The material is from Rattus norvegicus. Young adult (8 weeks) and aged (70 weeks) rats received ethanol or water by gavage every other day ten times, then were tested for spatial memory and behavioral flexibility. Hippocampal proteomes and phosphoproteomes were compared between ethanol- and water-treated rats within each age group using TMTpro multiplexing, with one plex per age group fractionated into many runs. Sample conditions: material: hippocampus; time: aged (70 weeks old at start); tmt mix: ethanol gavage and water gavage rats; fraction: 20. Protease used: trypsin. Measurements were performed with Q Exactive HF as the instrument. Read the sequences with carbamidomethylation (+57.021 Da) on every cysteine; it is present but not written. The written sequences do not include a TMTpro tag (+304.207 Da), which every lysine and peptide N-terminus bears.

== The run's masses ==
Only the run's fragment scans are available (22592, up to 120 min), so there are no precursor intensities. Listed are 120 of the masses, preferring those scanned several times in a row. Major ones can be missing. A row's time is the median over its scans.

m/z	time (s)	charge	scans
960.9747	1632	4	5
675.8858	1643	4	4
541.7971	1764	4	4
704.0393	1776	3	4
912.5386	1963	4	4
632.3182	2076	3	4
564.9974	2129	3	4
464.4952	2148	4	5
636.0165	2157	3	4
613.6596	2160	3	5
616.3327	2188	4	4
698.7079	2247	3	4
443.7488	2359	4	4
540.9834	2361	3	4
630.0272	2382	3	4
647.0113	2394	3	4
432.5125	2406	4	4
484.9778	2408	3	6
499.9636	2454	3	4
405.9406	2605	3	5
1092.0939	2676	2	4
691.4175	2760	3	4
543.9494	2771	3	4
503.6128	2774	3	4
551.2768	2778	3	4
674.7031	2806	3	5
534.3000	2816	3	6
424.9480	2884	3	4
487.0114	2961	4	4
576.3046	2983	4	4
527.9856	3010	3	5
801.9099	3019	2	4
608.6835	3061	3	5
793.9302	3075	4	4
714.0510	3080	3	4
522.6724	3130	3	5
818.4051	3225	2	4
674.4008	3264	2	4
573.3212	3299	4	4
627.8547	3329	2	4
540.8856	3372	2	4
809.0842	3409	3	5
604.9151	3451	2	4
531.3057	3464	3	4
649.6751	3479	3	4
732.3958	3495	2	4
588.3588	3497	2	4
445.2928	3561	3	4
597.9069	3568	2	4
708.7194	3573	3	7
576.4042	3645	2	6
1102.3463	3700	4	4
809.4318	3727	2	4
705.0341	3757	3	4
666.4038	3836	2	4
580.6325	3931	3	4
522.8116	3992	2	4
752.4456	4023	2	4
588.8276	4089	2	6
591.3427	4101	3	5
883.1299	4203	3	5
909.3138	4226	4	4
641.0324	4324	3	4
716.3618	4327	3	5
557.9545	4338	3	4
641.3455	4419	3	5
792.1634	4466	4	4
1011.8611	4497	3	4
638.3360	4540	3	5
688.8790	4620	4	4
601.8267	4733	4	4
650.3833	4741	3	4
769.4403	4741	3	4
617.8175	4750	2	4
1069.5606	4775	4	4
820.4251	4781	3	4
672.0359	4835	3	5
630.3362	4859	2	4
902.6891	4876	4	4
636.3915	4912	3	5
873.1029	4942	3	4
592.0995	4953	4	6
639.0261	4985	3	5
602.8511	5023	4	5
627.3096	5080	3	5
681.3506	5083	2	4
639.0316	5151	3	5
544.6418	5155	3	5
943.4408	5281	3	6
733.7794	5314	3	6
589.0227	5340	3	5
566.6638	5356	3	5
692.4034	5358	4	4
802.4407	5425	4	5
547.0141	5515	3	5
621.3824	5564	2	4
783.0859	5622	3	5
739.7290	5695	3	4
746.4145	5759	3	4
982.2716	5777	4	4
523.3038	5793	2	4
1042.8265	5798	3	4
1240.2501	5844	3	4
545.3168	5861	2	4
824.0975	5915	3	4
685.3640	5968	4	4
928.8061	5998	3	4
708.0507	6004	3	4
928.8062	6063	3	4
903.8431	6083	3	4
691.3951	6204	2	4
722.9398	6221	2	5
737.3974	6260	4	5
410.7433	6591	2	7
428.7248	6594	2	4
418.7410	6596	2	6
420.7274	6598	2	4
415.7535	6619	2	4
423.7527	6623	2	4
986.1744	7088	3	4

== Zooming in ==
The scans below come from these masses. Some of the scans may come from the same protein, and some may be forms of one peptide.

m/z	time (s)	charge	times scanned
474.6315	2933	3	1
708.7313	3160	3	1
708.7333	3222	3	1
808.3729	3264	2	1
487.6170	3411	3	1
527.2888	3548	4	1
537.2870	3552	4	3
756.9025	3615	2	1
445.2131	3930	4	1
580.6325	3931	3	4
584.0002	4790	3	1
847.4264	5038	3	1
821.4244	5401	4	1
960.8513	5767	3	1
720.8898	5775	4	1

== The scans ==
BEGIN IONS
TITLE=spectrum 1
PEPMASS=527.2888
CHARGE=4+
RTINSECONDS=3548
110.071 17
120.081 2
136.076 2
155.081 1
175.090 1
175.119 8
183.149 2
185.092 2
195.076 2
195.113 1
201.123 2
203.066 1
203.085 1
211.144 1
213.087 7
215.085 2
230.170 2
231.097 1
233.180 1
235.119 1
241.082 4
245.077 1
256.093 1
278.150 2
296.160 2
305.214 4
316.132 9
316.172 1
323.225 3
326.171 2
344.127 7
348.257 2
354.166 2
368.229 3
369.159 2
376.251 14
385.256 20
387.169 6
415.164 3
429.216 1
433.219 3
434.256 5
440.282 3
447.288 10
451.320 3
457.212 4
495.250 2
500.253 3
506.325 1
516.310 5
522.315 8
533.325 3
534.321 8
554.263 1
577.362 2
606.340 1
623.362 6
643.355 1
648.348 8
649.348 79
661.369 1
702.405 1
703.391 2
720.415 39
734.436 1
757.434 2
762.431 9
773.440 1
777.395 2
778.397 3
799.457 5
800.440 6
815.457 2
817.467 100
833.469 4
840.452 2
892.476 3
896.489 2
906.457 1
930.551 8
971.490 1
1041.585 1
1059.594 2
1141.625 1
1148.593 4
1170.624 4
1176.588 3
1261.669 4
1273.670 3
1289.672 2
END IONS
Interpretation: AASDIAMT(-h2o)ELPPTHPIR
Certainty: 0.80
Not ruled out: AASDIAMTE(-h2o)LPPTHPIR (confidence 0.05)
Same sequence; the site is what is uncertain.
Source protein: 14-3-3 protein epsilon (Ywhae, P62260)
What each peak is for the leading candidate: 817.47 -> y7; 649.35 -> b4; 720.42 -> y6; 385.26 -> y3; 110.07 -> Imm-H; 376.25 -> b1; 447.29 -> b2; 762.43 -> b5; 534.32 -> b3; 522.32 -> y4; 930.55 -> y8; 175.12 -> y1; 344.13 -> int(MT(-h2o)E); 213.09 -> int(T(-h2o)E); 623.36 -> y5; 800.44 -> y7-NH3; 516.31 -> b3-H2O; 799.46 -> y7-H2O; 457.21 -> int(MT(-h2o)EL); 1261.67 -> a10; 833.47 -> b6; 1148.59 -> a9; 305.21 -> cleaved tag; 1176.59 -> b9; 1273.67 -> y11; 778.40 -> y14-NH3^2; 415.16 -> int(AMT(-h2o)E); 433.22 -> int(PPTH); 368.23 -> y3-NH3; 1289.67 -> b10; 183.15 -> int(LP-CO); 296.16 -> int(PPT); 278.15 -> int(PPT-H2O); 348.26 -> a1; 215.09 -> int(MT(-h2o)); 815.46 -> b6-H2O; 1059.59 -> y9; 326.17 -> int(T(-h2o)EL); 703.39 -> y6-NH3; 195.08 -> int(T(-h2o)E-H2O); 185.09 -> int(T(-h2o)E-CO); 734.44 -> a5; 606.34 -> y5-NH3; 203.07 -> int(SD); 643.36 -> int(PPTHPI); 211.14 -> int(LP); 235.12 -> int(HP); 506.33 -> a3; 195.11 -> int(PP); 203.09 -> int(AM); 702.41 -> y6-H2O; 1041.59 -> y9-H2O; 175.09 -> int(AM-CO)

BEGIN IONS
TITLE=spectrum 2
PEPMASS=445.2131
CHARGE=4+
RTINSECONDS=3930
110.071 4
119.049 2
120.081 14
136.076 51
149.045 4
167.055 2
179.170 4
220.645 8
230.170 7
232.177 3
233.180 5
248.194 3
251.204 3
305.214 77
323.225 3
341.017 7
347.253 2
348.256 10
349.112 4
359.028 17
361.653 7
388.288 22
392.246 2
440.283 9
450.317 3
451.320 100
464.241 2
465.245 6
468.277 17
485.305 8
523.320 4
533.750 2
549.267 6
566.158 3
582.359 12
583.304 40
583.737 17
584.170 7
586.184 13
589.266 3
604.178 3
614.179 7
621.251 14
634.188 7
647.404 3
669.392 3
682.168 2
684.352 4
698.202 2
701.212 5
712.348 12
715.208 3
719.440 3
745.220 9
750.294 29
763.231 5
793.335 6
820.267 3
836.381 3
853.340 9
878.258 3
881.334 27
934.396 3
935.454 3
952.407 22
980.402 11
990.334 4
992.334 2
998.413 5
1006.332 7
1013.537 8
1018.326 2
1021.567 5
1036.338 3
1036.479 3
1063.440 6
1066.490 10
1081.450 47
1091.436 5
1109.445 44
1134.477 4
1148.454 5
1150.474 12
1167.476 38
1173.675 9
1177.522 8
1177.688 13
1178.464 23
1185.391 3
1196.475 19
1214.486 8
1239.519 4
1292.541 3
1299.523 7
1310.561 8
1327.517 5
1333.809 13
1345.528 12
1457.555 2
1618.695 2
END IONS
Interpretation: YDEMVESMK, carrying a calcium ion in place of two protons (+37.947 Da) at an undetermined site
Certainty: 0.90
Not ruled out: none
Source protein: 14-3-3 protein epsilon (Ywhae, P62260)
What each peak is: 451.32 -> y1; 305.21 -> cleaved tag; 136.08 -> Imm-Y; 1081.45 -> a6; 1109.45 -> b6; 583.30 -> b2; 1178.46 -> b7-H2O; 1196.48 -> b7; 468.28 -> b1; 582.36 -> y2; 712.35 -> b3; 1066.49 -> y6; 440.28 -> a1; 1310.56 -> y8; 1177.52 -> y7-H2O; 1299.52 -> a8; 1327.52 -> b8; 1091.44 -> b6-H2O; 684.35 -> a3; 935.45 -> y5; 1292.54 -> y8-H2O; 669.39 -> y3; 836.38 -> y4; 589.27 -> y7-H2O^2; 533.75 -> y6^2

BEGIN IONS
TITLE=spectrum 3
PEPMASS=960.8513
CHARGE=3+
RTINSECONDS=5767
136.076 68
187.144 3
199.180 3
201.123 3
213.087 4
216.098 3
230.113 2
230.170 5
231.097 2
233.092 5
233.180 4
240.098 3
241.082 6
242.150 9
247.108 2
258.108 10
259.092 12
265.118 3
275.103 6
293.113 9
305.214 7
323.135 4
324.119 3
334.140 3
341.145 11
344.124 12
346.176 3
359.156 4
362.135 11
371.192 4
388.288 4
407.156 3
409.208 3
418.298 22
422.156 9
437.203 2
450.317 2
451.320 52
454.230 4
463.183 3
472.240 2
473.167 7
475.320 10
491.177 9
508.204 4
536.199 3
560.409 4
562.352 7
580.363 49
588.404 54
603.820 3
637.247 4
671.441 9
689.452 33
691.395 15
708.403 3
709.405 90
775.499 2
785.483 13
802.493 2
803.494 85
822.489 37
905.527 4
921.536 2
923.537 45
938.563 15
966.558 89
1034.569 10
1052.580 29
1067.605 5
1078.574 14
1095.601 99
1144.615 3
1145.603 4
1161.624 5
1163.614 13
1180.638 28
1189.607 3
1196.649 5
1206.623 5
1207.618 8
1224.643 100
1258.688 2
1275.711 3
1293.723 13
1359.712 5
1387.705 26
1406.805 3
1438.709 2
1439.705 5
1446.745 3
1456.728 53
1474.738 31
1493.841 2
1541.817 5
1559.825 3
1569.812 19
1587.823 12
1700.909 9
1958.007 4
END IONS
Interpretation: IGITNYEEYSLIQETIEEK
Certainty: 0.99
Not ruled out: none
Source protein: Talin 2 (Tln2, D3ZA84)
What each peak is: 1224.64 -> b8; 1095.60 -> b7; 709.41 -> y3; 966.56 -> b6; 803.49 -> b5; 136.08 -> Imm-Y; 588.40 -> b3; 1456.73 -> b10-H2O; 451.32 -> y1; 580.36 -> y2; 923.54 -> y5; 822.49 -> y4; 689.45 -> b4; 1474.74 -> b10; 1052.58 -> y6; 1180.64 -> y7; 1387.71 -> b9; 418.30 -> b1; 1569.81 -> b11-H2O; 938.56 -> a6; 691.40 -> y3-H2O; 1078.57 -> b7-NH3; 1163.61 -> y7-NH3; 1293.72 -> y8; 785.48 -> b5-H2O; 259.09 -> int(EE); 1587.82 -> b11; 341.15 -> int(QET-H2O); 475.32 -> b2; 1034.57 -> y6-H2O; 258.11 -> int(QE); 242.15 -> int(IQ); 1700.91 -> b12; 422.16 -> int(YEE); 293.11 -> int(YE); 671.44 -> b4-H2O; 1207.62 -> b8-NH3; 305.21 -> cleaved tag; 562.35 -> y2-H2O; 275.10 -> int(YE-H2O); 241.08 -> int(EE-H2O); 1067.61 -> a7; 1359.71 -> a9; 1196.65 -> a8; 1206.62 -> b8-H2O; 905.53 -> y5-H2O; 560.41 -> a3; 359.16 -> int(QET); 371.19 -> int(IQE); 1958.01 -> b14; 213.09 -> int(ET-H2O); 508.20 -> int(TNYE); 1559.83 -> a11; 407.16 -> int(NYE); 265.12 -> int(YE-CO); 240.10 -> int(QE-H2O); 536.20 -> int(NYEE); 201.12 -> int(SL); 1446.75 -> a10; 1275.71 -> y8-H2O; 216.10 -> int(TN); 1406.81 -> y9; 1493.84 -> y10; 775.50 -> a5; 230.11 -> int(QE-CO); 472.24 -> int(IQET); 231.10 -> int(ET)

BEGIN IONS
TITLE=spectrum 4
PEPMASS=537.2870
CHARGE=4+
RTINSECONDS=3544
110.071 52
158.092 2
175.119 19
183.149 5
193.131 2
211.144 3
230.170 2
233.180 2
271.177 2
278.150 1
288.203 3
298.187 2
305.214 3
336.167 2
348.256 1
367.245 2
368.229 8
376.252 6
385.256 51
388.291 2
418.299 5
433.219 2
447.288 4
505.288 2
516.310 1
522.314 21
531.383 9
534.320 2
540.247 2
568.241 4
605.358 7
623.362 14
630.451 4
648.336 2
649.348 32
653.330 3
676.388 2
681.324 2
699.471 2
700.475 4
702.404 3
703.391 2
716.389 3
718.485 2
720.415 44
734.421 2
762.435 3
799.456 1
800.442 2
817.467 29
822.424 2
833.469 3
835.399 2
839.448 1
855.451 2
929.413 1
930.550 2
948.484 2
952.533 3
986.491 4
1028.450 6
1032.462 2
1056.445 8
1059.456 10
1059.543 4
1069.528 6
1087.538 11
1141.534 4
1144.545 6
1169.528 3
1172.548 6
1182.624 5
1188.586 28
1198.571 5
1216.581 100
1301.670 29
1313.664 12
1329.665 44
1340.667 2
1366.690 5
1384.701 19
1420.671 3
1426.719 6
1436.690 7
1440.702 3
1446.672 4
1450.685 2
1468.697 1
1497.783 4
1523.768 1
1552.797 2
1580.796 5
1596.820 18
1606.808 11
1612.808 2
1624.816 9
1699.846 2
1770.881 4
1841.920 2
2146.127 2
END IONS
Interpretation: AASDIAMTELPPTHPIR and a sodium ion in place of a proton (+21.982 Da), position not fixed by the fragments
Certainty: 0.90
Not ruled out: none
Source protein: 14-3-3 protein epsilon (Ywhae, P62260)
What each peak is: 1216.58 -> b9; 110.07 -> Imm-H; 385.26 -> y3; 720.42 -> y6; 1329.67 -> b10; 649.35 -> b4; 817.47 -> y7; 1301.67 -> a10; 1188.59 -> a9; 522.31 -> y4; 1384.70 -> y12; 175.12 -> y1; 1596.82 -> a13; 623.36 -> y5; 1313.66 -> y11; 1606.81 -> b13-H2O; 1624.82 -> b13; 368.23 -> y3-NH3; 605.36 -> y5-H2O; 376.25 -> b1; 1426.72 -> b11; 183.15 -> int(LP-CO); 1366.69 -> y12-H2O; 1182.62 -> y10; 1198.57 -> b9-H2O; 447.29 -> b2; 1770.88 -> y16; 1497.78 -> y13; 288.20 -> y2; 762.44 -> b5; 833.47 -> b6; 211.14 -> int(LP); 702.40 -> y6-H2O; 305.21 -> cleaved tag; 534.32 -> b3; 367.25 -> y3-H2O; 703.39 -> y6-NH3; 800.44 -> y7-NH3; 193.13 -> y3^2; 433.22 -> int(PPTH); 271.18 -> y2-NH3; 158.09 -> y1-NH3; 336.17 -> int(PTH); 505.29 -> y4-NH3; 1699.85 -> y15; 1612.81 -> y14; 930.55 -> y8; 2146.13 -> prec; 648.34 -> y11-H2O^2; 1523.77 -> b12; 516.31 -> b3-H2O; 799.46 -> y7-H2O; 348.26 -> a1

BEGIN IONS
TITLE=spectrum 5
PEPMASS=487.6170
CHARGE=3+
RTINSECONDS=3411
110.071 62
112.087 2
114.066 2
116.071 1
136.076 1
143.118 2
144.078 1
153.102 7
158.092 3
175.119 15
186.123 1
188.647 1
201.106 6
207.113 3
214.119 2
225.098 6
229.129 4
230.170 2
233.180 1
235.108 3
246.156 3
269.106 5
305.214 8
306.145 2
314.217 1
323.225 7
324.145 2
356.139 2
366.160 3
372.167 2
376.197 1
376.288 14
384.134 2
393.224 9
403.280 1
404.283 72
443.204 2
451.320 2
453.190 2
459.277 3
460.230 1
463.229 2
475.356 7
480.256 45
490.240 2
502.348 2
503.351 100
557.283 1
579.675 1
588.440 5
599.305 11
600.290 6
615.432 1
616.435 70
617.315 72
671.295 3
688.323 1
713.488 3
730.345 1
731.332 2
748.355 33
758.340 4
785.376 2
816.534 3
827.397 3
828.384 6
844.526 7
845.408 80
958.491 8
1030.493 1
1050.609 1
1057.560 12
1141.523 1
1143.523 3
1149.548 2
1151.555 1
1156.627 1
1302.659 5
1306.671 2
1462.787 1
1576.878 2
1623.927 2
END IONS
Interpretation: VVLPMHSFAR
Certainty: 0.99
Not ruled out: none
Source protein: Trafficking protein particle complex subunit 10 (Trappc10, F1MAQ4)
What each peak is: 503.35 -> b2; 845.41 -> y7; 404.28 -> b1; 617.32 -> y5; 616.44 -> b3; 110.07 -> Imm-H; 480.26 -> y4; 748.36 -> y6; 175.12 -> y1; 376.29 -> a1; 1057.56 -> y9; 599.31 -> y5-H2O; 393.22 -> y3; 305.21 -> cleaved tag; 958.49 -> y8; 844.53 -> b5; 475.36 -> a2; 225.10 -> int(HS); 828.38 -> y7-NH3; 600.29 -> y5-NH3; 588.44 -> a3; 269.11 -> int(MH); 229.13 -> y2-NH3; 207.11 -> int(SF-CO); 158.09 -> y1-NH3; 366.16 -> int(PMH); 827.40 -> y7-H2O; 816.53 -> a5; 246.16 -> y2; 713.49 -> b4; 235.11 -> int(SF); 671.30 -> int(PMHSFA); 463.23 -> y4-NH3; 731.33 -> y6-NH3; 112.09 -> Imm-R-NH3; 453.19 -> int(PMHS); 443.20 -> int(HSFA); 356.14 -> int(MHS); 306.15 -> int(SFA); 372.17 -> int(HSF); 730.35 -> y6-H2O; 376.20 -> y3-NH3; 1050.61 -> b7-H2O

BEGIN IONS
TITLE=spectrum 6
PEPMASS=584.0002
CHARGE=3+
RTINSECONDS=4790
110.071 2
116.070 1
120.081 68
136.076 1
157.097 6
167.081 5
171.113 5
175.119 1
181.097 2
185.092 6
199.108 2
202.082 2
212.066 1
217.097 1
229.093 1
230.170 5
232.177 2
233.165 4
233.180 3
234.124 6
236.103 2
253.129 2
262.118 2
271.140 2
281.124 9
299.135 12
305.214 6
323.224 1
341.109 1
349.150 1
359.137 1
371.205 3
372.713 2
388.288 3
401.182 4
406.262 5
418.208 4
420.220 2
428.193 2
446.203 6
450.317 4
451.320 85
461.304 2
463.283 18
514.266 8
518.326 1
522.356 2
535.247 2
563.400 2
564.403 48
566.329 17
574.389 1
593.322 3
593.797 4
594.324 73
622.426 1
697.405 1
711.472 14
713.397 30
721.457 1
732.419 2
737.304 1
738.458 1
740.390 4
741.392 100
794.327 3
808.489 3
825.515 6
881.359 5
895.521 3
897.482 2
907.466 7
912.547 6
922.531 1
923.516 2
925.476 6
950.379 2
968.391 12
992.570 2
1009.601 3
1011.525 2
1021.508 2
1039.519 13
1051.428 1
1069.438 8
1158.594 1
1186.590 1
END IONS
Interpretation: TGMFPSNFIK
Certainty: 0.99
Not ruled out: none
Source protein: SH3 domain-containing kinase-binding protein 1 (Sh3kbp1, Q925Q9)
What each peak is: 741.39 -> b4; 451.32 -> y1; 594.32 -> b3; 120.08 -> Imm-F; 564.40 -> y2; 713.40 -> a4; 463.28 -> b2; 566.33 -> a3; 711.47 -> y3; 1039.52 -> b7; 299.14 -> int(PSN); 281.12 -> int(PSN-H2O); 907.47 -> b6-H2O; 925.48 -> b6; 825.52 -> y4; 912.55 -> y5; 305.21 -> cleaved tag; 157.10 -> int(PS-CO); 234.12 -> int(NF-CO); 185.09 -> int(PS); 446.20 -> int(FPSN); 406.26 -> b1; 167.08 -> int(PS-H2O); 895.52 -> y5-NH3; 1009.60 -> y6; 808.49 -> y4-NH3; 262.12 -> int(NF); 1021.51 -> b7-H2O; 992.57 -> y6-NH3; 1011.53 -> a7; 897.48 -> a6; 202.08 -> int(SN); 1186.59 -> b8; 349.15 -> int(SNF); 1158.59 -> a8

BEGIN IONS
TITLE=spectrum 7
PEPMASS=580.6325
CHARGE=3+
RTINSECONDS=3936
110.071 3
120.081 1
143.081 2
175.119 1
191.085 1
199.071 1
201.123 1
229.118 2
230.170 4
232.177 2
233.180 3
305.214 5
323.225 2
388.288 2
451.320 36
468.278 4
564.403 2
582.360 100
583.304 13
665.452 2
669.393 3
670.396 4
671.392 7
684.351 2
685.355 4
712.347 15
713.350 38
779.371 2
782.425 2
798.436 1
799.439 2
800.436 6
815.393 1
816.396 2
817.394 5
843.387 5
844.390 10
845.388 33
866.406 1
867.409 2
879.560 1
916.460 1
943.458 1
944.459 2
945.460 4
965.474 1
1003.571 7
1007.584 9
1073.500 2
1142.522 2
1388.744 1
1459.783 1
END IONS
Compared with scan 2, this peptide measures about 37.95 Da lighter. The peaks in common include scan 2's b1, b2, b3, y1, y2 and y3. Shifted by that mass: scan 2's y4 to 798.44.
Interpretation: YDEMVESMK
Certainty: 0.99
Not ruled out: none
Source protein: 14-3-3 protein epsilon (Ywhae, P62260)
What each peak is: 582.36 -> y2; 451.32 -> y1; 712.35 -> b3; 583.30 -> b2; 305.21 -> cleaved tag; 843.39 -> b4; 468.28 -> b1; 669.39 -> y3; 684.35 -> a3; 229.12 -> int(VE); 201.12 -> int(VE-CO); 798.44 -> y4; 815.39 -> a4

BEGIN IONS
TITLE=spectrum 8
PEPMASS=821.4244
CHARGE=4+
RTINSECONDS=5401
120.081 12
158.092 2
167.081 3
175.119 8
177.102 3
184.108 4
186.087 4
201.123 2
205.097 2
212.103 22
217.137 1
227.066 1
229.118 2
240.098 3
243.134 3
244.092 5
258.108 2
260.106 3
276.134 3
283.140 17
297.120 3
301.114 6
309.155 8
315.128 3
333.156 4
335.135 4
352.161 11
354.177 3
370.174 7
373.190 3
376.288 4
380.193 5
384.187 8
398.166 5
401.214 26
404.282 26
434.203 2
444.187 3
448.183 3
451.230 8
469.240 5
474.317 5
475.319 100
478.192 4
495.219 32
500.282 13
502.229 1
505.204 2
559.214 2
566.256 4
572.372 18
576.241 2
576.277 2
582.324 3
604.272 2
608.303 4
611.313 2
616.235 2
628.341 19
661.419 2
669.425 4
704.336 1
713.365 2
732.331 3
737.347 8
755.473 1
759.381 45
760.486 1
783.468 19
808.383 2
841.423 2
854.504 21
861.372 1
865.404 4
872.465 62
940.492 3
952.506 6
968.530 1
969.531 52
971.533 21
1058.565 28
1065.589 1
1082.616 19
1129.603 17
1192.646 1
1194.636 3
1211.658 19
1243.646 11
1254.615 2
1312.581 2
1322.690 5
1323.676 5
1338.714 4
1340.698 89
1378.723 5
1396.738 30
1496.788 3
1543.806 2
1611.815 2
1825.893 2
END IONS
Interpretation: VAPPNADLEQGFQDGVPNASVIMQVPER
Certainty: 0.99
Not ruled out: none
Source protein: Mitochondrial fission factor (Mff, Q4KM98)
What each peak is: 475.32 -> b2; 1340.70 -> y12; 872.47 -> y7; 969.53 -> b7; 759.38 -> y6; 495.22 -> int(PPNAD); 1396.74 -> b11; 1058.57 -> y9; 404.28 -> b1; 401.21 -> y3; 212.10 -> int(PN); 971.53 -> y8; 854.50 -> b6; 1082.62 -> b8; 628.34 -> y5; 1211.66 -> b9; 783.47 -> b5; 572.37 -> b3; 1129.60 -> y10; 283.14 -> int(PNA); 500.28 -> y4; 120.08 -> Imm-F; 1243.65 -> y11; 175.12 -> y1; 309.16 -> int(PPN); 384.19 -> y3-NH3; 370.17 -> int(PNAS); 301.11 -> int(NAD); 952.51 -> b7-NH3; 380.19 -> y6^2; 1378.72 -> b11-H2O; 398.17 -> int(PNAD); 1323.68 -> y12-NH3; 244.09 -> int(QD); 469.24 -> int(PNASV); 1322.69 -> b10-NH3; 333.16 -> int(QGF); 376.29 -> a1; 608.30 -> int(PPNADL); 186.09 -> int(NA); 669.43 -> b4; 184.11 -> int(PN-CO); 276.13 -> int(FQ); 582.32 -> int(PNASVI); 448.18 -> int(GFQD); 243.13 -> int(LE); 177.10 -> int(GF-CO); 1496.79 -> y14; 240.10 -> int(EQ-H2O); 297.12 -> int(EQG-H2O); 373.19 -> int(IMQ); 1194.64 -> b9-NH3; 315.13 -> int(EQG); 260.11 -> int(MQ); 201.12 -> int(DL-CO); 1543.81 -> b12; 1611.82 -> y15; 611.31 -> y5-NH3; 258.11 -> int(EQ); 1825.89 -> b15-H2O; 229.12 -> int(DL); 205.10 -> int(GF); 158.09 -> y1-NH3; 755.47 -> a5; 1065.59 -> b8-NH3

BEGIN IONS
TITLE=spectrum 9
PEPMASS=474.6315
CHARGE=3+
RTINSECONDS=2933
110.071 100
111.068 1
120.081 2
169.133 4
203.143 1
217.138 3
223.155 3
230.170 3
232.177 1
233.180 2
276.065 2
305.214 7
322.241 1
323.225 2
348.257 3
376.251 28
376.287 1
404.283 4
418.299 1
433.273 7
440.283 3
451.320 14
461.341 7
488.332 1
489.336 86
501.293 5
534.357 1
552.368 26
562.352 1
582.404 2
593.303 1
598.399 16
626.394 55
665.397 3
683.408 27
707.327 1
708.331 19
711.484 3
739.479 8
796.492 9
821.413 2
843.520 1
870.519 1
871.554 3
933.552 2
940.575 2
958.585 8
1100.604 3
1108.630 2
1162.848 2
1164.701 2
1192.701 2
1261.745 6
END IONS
Interpretation: ALHLMTK
Certainty: 0.99
Not ruled out: none
Source protein: Probable tRNA(His) guanylyltransferase (Thg1l, Q5M965)
What each peak is: 110.07 -> Imm-H; 489.34 -> b2; 626.39 -> b3; 376.25 -> b1; 683.41 -> y3; 552.37 -> y2; 598.40 -> a3; 451.32 -> y1; 796.49 -> y4; 739.48 -> b4; 305.21 -> cleaved tag; 461.34 -> a2; 348.26 -> a1; 665.40 -> y3-H2O; 711.48 -> a4; 933.55 -> y5; 534.36 -> y2-H2O; 870.52 -> b5

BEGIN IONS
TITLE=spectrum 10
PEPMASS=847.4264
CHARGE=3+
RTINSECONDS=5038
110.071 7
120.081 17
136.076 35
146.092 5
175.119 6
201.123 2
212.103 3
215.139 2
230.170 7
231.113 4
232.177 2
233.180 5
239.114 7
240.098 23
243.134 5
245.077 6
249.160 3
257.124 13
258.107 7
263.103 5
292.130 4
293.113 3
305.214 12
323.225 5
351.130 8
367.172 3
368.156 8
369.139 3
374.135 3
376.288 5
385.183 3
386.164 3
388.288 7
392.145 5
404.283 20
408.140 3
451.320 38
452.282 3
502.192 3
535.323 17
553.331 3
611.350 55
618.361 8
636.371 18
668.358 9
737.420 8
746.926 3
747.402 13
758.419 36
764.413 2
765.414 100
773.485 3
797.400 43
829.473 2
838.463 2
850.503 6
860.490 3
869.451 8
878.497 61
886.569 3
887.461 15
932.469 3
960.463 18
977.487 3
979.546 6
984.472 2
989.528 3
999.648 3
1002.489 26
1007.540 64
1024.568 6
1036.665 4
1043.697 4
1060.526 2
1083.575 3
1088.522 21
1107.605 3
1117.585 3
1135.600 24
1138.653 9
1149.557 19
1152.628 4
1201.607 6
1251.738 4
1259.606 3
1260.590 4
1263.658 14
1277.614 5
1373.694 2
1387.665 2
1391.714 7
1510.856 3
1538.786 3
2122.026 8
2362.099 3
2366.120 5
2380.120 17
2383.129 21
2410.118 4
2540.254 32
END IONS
Interpretation: VMTELEQQQFDEFCK
Certainty: 0.99
Not ruled out: none
Source protein: Small vasohibin-binding protein (Svbp, Q4KLG3)
What each peak is: 765.41 -> b4; 1007.54 -> b6; 878.50 -> b5; 611.35 -> y2; 451.32 -> y1; 758.42 -> y3; 2540.25 -> prec; 1002.49 -> y5; 1135.60 -> b7; 240.10 -> int(EQ-H2O); 404.28 -> b1; 1149.56 -> y6; 636.37 -> b3; 535.32 -> b2; 120.08 -> Imm-F; 887.46 -> y4; 1263.66 -> b8; 257.12 -> int(QQ); 747.40 -> b4-H2O; 305.21 -> cleaved tag; 368.16 -> int(EQQ-H2O); 618.36 -> b3-H2O; 869.45 -> y4-H2O; 737.42 -> a4; 1391.71 -> b9; 258.11 -> int(EQ); 850.50 -> a5; 245.08 -> int(DE); 979.55 -> a6; 243.13 -> int(EL); 1277.61 -> y7; 392.15 -> int(FDE); 376.29 -> a1; 263.10 -> int(FD); 1260.59 -> y7-NH3; 989.53 -> b6-H2O; 1538.79 -> b10; 374.14 -> int(FDE-H2O); 1107.61 -> a7; 860.49 -> b5-H2O; 1259.61 -> y7-H2O; 385.18 -> int(QQQ); 386.16 -> int(EQQ); 1117.59 -> b7-H2O; 1373.69 -> b9-H2O; 215.14 -> int(EL-CO); 1387.67 -> y8-H2O; 984.47 -> y5-H2O

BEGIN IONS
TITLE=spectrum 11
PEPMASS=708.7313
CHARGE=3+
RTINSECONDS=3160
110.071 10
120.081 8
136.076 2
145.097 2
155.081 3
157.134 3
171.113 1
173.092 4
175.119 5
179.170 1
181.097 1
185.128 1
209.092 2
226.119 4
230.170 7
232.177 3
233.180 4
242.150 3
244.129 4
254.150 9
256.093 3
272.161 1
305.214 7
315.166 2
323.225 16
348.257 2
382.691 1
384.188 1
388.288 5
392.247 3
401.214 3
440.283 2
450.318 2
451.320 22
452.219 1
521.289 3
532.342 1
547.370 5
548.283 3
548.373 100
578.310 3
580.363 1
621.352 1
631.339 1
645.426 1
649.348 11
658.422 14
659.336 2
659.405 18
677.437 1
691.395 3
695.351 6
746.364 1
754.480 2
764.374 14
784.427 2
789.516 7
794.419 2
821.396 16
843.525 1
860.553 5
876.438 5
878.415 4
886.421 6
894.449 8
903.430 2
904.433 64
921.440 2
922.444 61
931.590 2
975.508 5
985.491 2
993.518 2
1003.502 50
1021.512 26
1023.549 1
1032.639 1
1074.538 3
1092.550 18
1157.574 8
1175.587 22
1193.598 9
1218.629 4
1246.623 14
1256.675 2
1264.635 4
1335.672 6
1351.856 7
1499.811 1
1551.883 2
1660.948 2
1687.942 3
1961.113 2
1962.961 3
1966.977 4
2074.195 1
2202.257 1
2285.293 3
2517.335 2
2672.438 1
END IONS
Interpretation: SEGAN(deam)GTVATAAIQPK
Certainty: 0.99
Not ruled out: none
Source protein: SH3 domain-containing kinase-binding protein 1 (Sh3kbp1, Q925Q9)
What each peak is: 548.37 -> y2; 904.43 -> b7-H2O; 922.44 -> b7; 1003.50 -> b8-H2O; 1021.51 -> b8; 451.32 -> y1; 1175.59 -> b10-H2O; 659.41 -> y3-NH3; 1092.55 -> b9; 821.40 -> b6; 1246.62 -> b11-H2O; 658.42 -> y3-H2O; 764.37 -> b5; 649.35 -> b4; 254.15 -> int(TVA-H2O); 1193.60 -> b10; 894.45 -> a7; 305.21 -> cleaved tag; 789.52 -> y4; 1335.67 -> b12; 860.55 -> y5; 173.09 -> int(AT); 226.12 -> int(QP); 1264.64 -> b11; 244.13 -> int(ATA); 578.31 -> b3; 155.08 -> int(AT-H2O); 521.29 -> b2; 242.15 -> int(IQ); 1074.54 -> b9-H2O; 392.25 -> b1; 157.13 -> int(AI-CO); 315.17 -> int(ATAA); 993.52 -> a8; 931.59 -> y6; 145.10 -> int(AT-CO); 746.36 -> b5-H2O; 631.34 -> b4-H2O; 843.53 -> y5-NH3; 185.13 -> int(AI); 621.35 -> a4; 1032.64 -> y7; 171.11 -> int(VA); 272.16 -> int(TVA)

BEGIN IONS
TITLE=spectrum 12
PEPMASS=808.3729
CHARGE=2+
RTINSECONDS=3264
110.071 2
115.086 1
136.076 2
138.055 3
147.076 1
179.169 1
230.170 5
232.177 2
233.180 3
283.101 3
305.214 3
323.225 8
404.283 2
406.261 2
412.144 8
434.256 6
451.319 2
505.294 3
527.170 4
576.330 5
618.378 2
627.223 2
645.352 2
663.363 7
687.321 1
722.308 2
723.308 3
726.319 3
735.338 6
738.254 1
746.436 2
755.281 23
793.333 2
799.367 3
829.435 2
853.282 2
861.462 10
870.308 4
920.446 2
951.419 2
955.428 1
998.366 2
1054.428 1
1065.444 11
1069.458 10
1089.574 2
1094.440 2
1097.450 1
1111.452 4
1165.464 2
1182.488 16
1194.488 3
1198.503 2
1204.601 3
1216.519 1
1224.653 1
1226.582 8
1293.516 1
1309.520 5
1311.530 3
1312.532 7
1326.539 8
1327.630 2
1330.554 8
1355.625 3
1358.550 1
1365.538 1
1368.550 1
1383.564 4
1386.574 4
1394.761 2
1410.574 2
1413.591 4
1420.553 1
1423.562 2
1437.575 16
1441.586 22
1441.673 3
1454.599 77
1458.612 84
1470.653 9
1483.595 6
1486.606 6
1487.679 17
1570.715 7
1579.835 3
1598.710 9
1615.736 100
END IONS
Interpretation: EALQDVEDENQ and a sodium ion in place of a proton (+21.982 Da), position not fixed by the fragments
Certainty: 0.90
Not ruled out: none
Source protein: 14-3-3 protein epsilon (Ywhae, P62260)
What each peak is: 1615.74 -> prec; 755.28 -> y6; 1182.49 -> y10; 861.46 -> b5; 412.14 -> y3; 434.26 -> b1; 527.17 -> y4; 870.31 -> y7; 1111.45 -> y9; 1355.63 -> b9; 305.21 -> cleaved tag; 1204.60 -> b8; 505.29 -> b2; 799.37 -> prec-H2O^2; 618.38 -> b3; 1327.63 -> a9; 998.37 -> y8; 1165.46 -> y10-NH3; 853.28 -> y7-NH3; 1089.57 -> b7; 746.44 -> b4; 406.26 -> a1; 738.25 -> y6-NH3; 147.08 -> y1

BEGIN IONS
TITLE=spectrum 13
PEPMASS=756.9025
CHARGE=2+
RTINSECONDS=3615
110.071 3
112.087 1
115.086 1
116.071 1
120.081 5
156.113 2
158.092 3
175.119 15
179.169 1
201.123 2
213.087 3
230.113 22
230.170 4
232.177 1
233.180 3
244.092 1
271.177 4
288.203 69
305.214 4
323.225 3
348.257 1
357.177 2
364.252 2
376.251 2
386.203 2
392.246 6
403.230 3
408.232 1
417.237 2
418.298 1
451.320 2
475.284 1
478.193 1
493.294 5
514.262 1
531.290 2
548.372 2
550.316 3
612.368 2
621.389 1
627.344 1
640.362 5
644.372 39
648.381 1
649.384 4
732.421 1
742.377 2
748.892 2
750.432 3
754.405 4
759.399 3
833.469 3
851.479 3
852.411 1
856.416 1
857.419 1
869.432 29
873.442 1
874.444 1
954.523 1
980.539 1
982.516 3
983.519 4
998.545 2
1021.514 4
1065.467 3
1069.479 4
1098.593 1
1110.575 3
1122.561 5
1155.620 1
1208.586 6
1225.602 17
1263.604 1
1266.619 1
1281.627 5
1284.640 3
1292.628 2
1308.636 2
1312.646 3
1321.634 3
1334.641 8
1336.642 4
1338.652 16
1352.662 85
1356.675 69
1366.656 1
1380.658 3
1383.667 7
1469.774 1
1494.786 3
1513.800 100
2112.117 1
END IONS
Interpretation: STFNDLQDLR
Certainty: 0.99
Not ruled out: none
Source protein: Ras-related protein Rap-1A (Rap1a, P62836) (or a close relative)
What each peak is: 288.20 -> y2; 644.37 -> y5; 869.43 -> b5; 1225.60 -> b8; 175.12 -> y1; 392.25 -> b1; 1208.59 -> b8-NH3; 640.36 -> b3; 120.08 -> Imm-F; 493.29 -> b2; 305.21 -> cleaved tag; 754.41 -> b4; 271.18 -> y2-NH3; 983.52 -> b6 isotope; 158.09 -> y1-NH3; 982.52 -> b6; 1110.58 -> b7; 759.40 -> y6; 403.23 -> y3; 386.20 -> y3-NH3; 357.18 -> int(DLQ); 531.29 -> y4; 612.37 -> a3; 364.25 -> a1; 742.38 -> y6-NH3; 954.52 -> a6; 873.44 -> y7; 514.26 -> y4-NH3; 475.28 -> b2-H2O; 112.09 -> Imm-R-NH3; 478.19 -> int(TFND); 627.34 -> y5-NH3; 852.41 -> b5-NH3; 856.42 -> y7-NH3

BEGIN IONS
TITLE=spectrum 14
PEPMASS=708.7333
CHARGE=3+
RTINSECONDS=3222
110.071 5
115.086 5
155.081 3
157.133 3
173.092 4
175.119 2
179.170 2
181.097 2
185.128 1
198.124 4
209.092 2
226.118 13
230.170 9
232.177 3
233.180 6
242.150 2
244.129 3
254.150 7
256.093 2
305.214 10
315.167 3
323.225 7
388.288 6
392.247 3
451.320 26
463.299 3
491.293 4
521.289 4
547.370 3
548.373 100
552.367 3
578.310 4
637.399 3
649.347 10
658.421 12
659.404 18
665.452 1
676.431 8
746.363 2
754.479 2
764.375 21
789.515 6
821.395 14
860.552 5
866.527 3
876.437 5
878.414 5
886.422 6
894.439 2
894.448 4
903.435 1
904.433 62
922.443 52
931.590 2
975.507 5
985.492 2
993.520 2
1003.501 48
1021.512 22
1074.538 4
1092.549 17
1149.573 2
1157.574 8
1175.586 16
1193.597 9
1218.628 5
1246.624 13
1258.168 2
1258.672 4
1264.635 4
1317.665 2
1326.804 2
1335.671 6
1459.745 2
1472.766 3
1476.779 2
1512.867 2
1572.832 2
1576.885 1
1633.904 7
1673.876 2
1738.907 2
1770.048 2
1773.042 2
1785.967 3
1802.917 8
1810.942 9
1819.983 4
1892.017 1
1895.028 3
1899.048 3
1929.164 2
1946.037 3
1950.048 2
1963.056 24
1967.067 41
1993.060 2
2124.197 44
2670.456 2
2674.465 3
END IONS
Same precursor as scan 11. Shared peaks include scan 11's b10, b11, b12, y1, y2, y4, y5 and y6.
Interpretation: SEGAN(deam)GTVATAAIQPK
Certainty: 0.99
Not ruled out: none
Source protein: SH3 domain-containing kinase-binding protein 1 (Sh3kbp1, Q925Q9)
What each peak is: 548.37 -> y2; 904.43 -> b7-H2O; 922.44 -> b7; 1003.50 -> b8-H2O; 451.32 -> y1; 1021.51 -> b8; 764.38 -> b5; 659.40 -> y3-NH3; 1092.55 -> b9; 1175.59 -> b10-H2O; 821.40 -> b6; 1246.62 -> b11-H2O; 226.12 -> int(QP); 658.42 -> y3-H2O; 649.35 -> b4; 305.21 -> cleaved tag; 1193.60 -> b10; 676.43 -> y3; 789.52 -> y4; 1335.67 -> b12; 860.55 -> y5; 894.45 -> a7; 521.29 -> b2; 1074.54 -> b9-H2O; 578.31 -> b3; 1264.64 -> b11; 173.09 -> int(AT); 198.12 -> int(QP-CO); 244.13 -> int(ATA); 155.08 -> int(AT-H2O); 392.25 -> b1; 315.17 -> int(ATAA); 157.13 -> int(AI-CO); 242.15 -> int(IQ); 993.52 -> a8; 1317.67 -> b12-H2O; 746.36 -> b5-H2O; 1673.88 -> b15; 931.59 -> y6; 185.13 -> int(AI)

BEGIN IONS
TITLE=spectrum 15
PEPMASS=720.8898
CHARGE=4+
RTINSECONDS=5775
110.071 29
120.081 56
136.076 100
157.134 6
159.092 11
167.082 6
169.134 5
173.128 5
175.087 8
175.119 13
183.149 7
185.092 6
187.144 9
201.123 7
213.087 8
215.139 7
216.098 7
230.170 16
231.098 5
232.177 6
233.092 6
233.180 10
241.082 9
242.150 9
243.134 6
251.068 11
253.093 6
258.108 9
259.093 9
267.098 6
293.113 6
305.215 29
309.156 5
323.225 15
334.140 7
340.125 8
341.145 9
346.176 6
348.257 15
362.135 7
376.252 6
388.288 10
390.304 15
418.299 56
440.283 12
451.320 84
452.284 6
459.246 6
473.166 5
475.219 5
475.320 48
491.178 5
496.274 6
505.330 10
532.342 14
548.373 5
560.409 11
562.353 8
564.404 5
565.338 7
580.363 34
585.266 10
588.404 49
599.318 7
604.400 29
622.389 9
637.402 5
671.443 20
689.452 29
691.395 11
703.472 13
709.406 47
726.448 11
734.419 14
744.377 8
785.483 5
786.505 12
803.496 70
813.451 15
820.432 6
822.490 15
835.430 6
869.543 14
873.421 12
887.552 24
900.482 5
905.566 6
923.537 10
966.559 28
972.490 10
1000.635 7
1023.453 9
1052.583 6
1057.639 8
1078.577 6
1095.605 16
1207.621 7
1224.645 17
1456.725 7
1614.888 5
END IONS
Same neutral mass as scan 3, in a different charge state and at about the same time. Recurring here: that scan's b7, b8, y1, y2, y3, y4, y5 and y6.
Interpretation: IGITNYEEYSLIQETIEEK
Certainty: 0.99
Not ruled out: none
Source protein: Talin 2 (Tln2, D3ZA84)
What each peak is: 136.08 -> Imm-Y; 451.32 -> y1; 803.50 -> b5; 418.30 -> b1; 588.40 -> b3; 475.32 -> b2; 709.41 -> y3; 580.36 -> y2; 305.22 -> cleaved tag; 689.45 -> b4; 966.56 -> b6; 671.44 -> b4-H2O; 1224.65 -> b8; 1095.61 -> b7; 390.30 -> a1; 822.49 -> y4; 560.41 -> a3; 691.40 -> y3-H2O; 923.54 -> y5; 241.08 -> int(EE-H2O); 242.15 -> int(IQ); 258.11 -> int(QE); 259.09 -> int(EE); 187.14 -> int(IT-CO); 213.09 -> int(ET-H2O); 562.35 -> y2-H2O; 201.12 -> int(SL); 1207.62 -> b8-NH3; 215.14 -> int(IT); 216.10 -> int(TN); 1456.73 -> b10-H2O; 293.11 -> int(YE); 1052.58 -> y6; 1078.58 -> b7-NH3; 243.13 -> int(IE); 173.13 -> int(SL-CO); 785.48 -> b5-H2O; 231.10 -> int(ET)

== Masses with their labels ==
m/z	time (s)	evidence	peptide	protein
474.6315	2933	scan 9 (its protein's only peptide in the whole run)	ALHLMTK	Thg1l (rests on one peptide)
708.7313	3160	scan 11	SEGAN(deam)GTVATAAIQPK	Sh3kbp1
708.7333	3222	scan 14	SEGAN(deam)GTVATAAIQPK	Sh3kbp1
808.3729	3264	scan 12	EALQDVEDENQ + a sodium ion in place of a proton (+21.982 Da) (site open)	Ywhae
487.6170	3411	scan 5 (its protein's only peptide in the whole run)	VVLPMHSFAR	Trappc10 (rests on one peptide)
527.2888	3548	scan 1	AASDIAMT(-h2o)ELPPTHPIR (site uncertain)	Ywhae
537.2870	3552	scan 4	AASDIAMTELPPTHPIR plus a sodium ion in place of a proton (+21.982 Da), site not determined	Ywhae
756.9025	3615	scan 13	STFNDLQDLR	Rap1a (or a close relative)
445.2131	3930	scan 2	YDEMVESMK + a calcium ion in place of two protons (+37.947 Da) (site open)	Ywhae
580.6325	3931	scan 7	YDEMVESMK	Ywhae
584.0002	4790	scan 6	TGMFPSNFIK	Sh3kbp1
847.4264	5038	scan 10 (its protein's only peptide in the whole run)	VMTELEQQQFDEFCK	Svbp (rests on one peptide)
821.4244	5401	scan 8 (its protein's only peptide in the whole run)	VAPPNADLEQGFQDGVPNASVIMQVPER	Mff (rests on one peptide)
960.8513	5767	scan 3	IGITNYEEYSLIQETIEEK	Tln2
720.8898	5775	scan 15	IGITNYEEYSLIQETIEEK	Tln2

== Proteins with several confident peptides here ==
- Scans 1, 2, 4, 7 and 12: 3 peptides of 14-3-3 protein epsilon (Ywhae, P62260). These scans cover residues 20-28, 154-170 and 245-255 of its 255 residues.
- Scans 6, 11 and 14: 2 peptides of SH3 domain-containing kinase-binding protein 1 (Sh3kbp1, Q925Q9). These scans cover residues 144-153 and 237-252 of its 709 residues.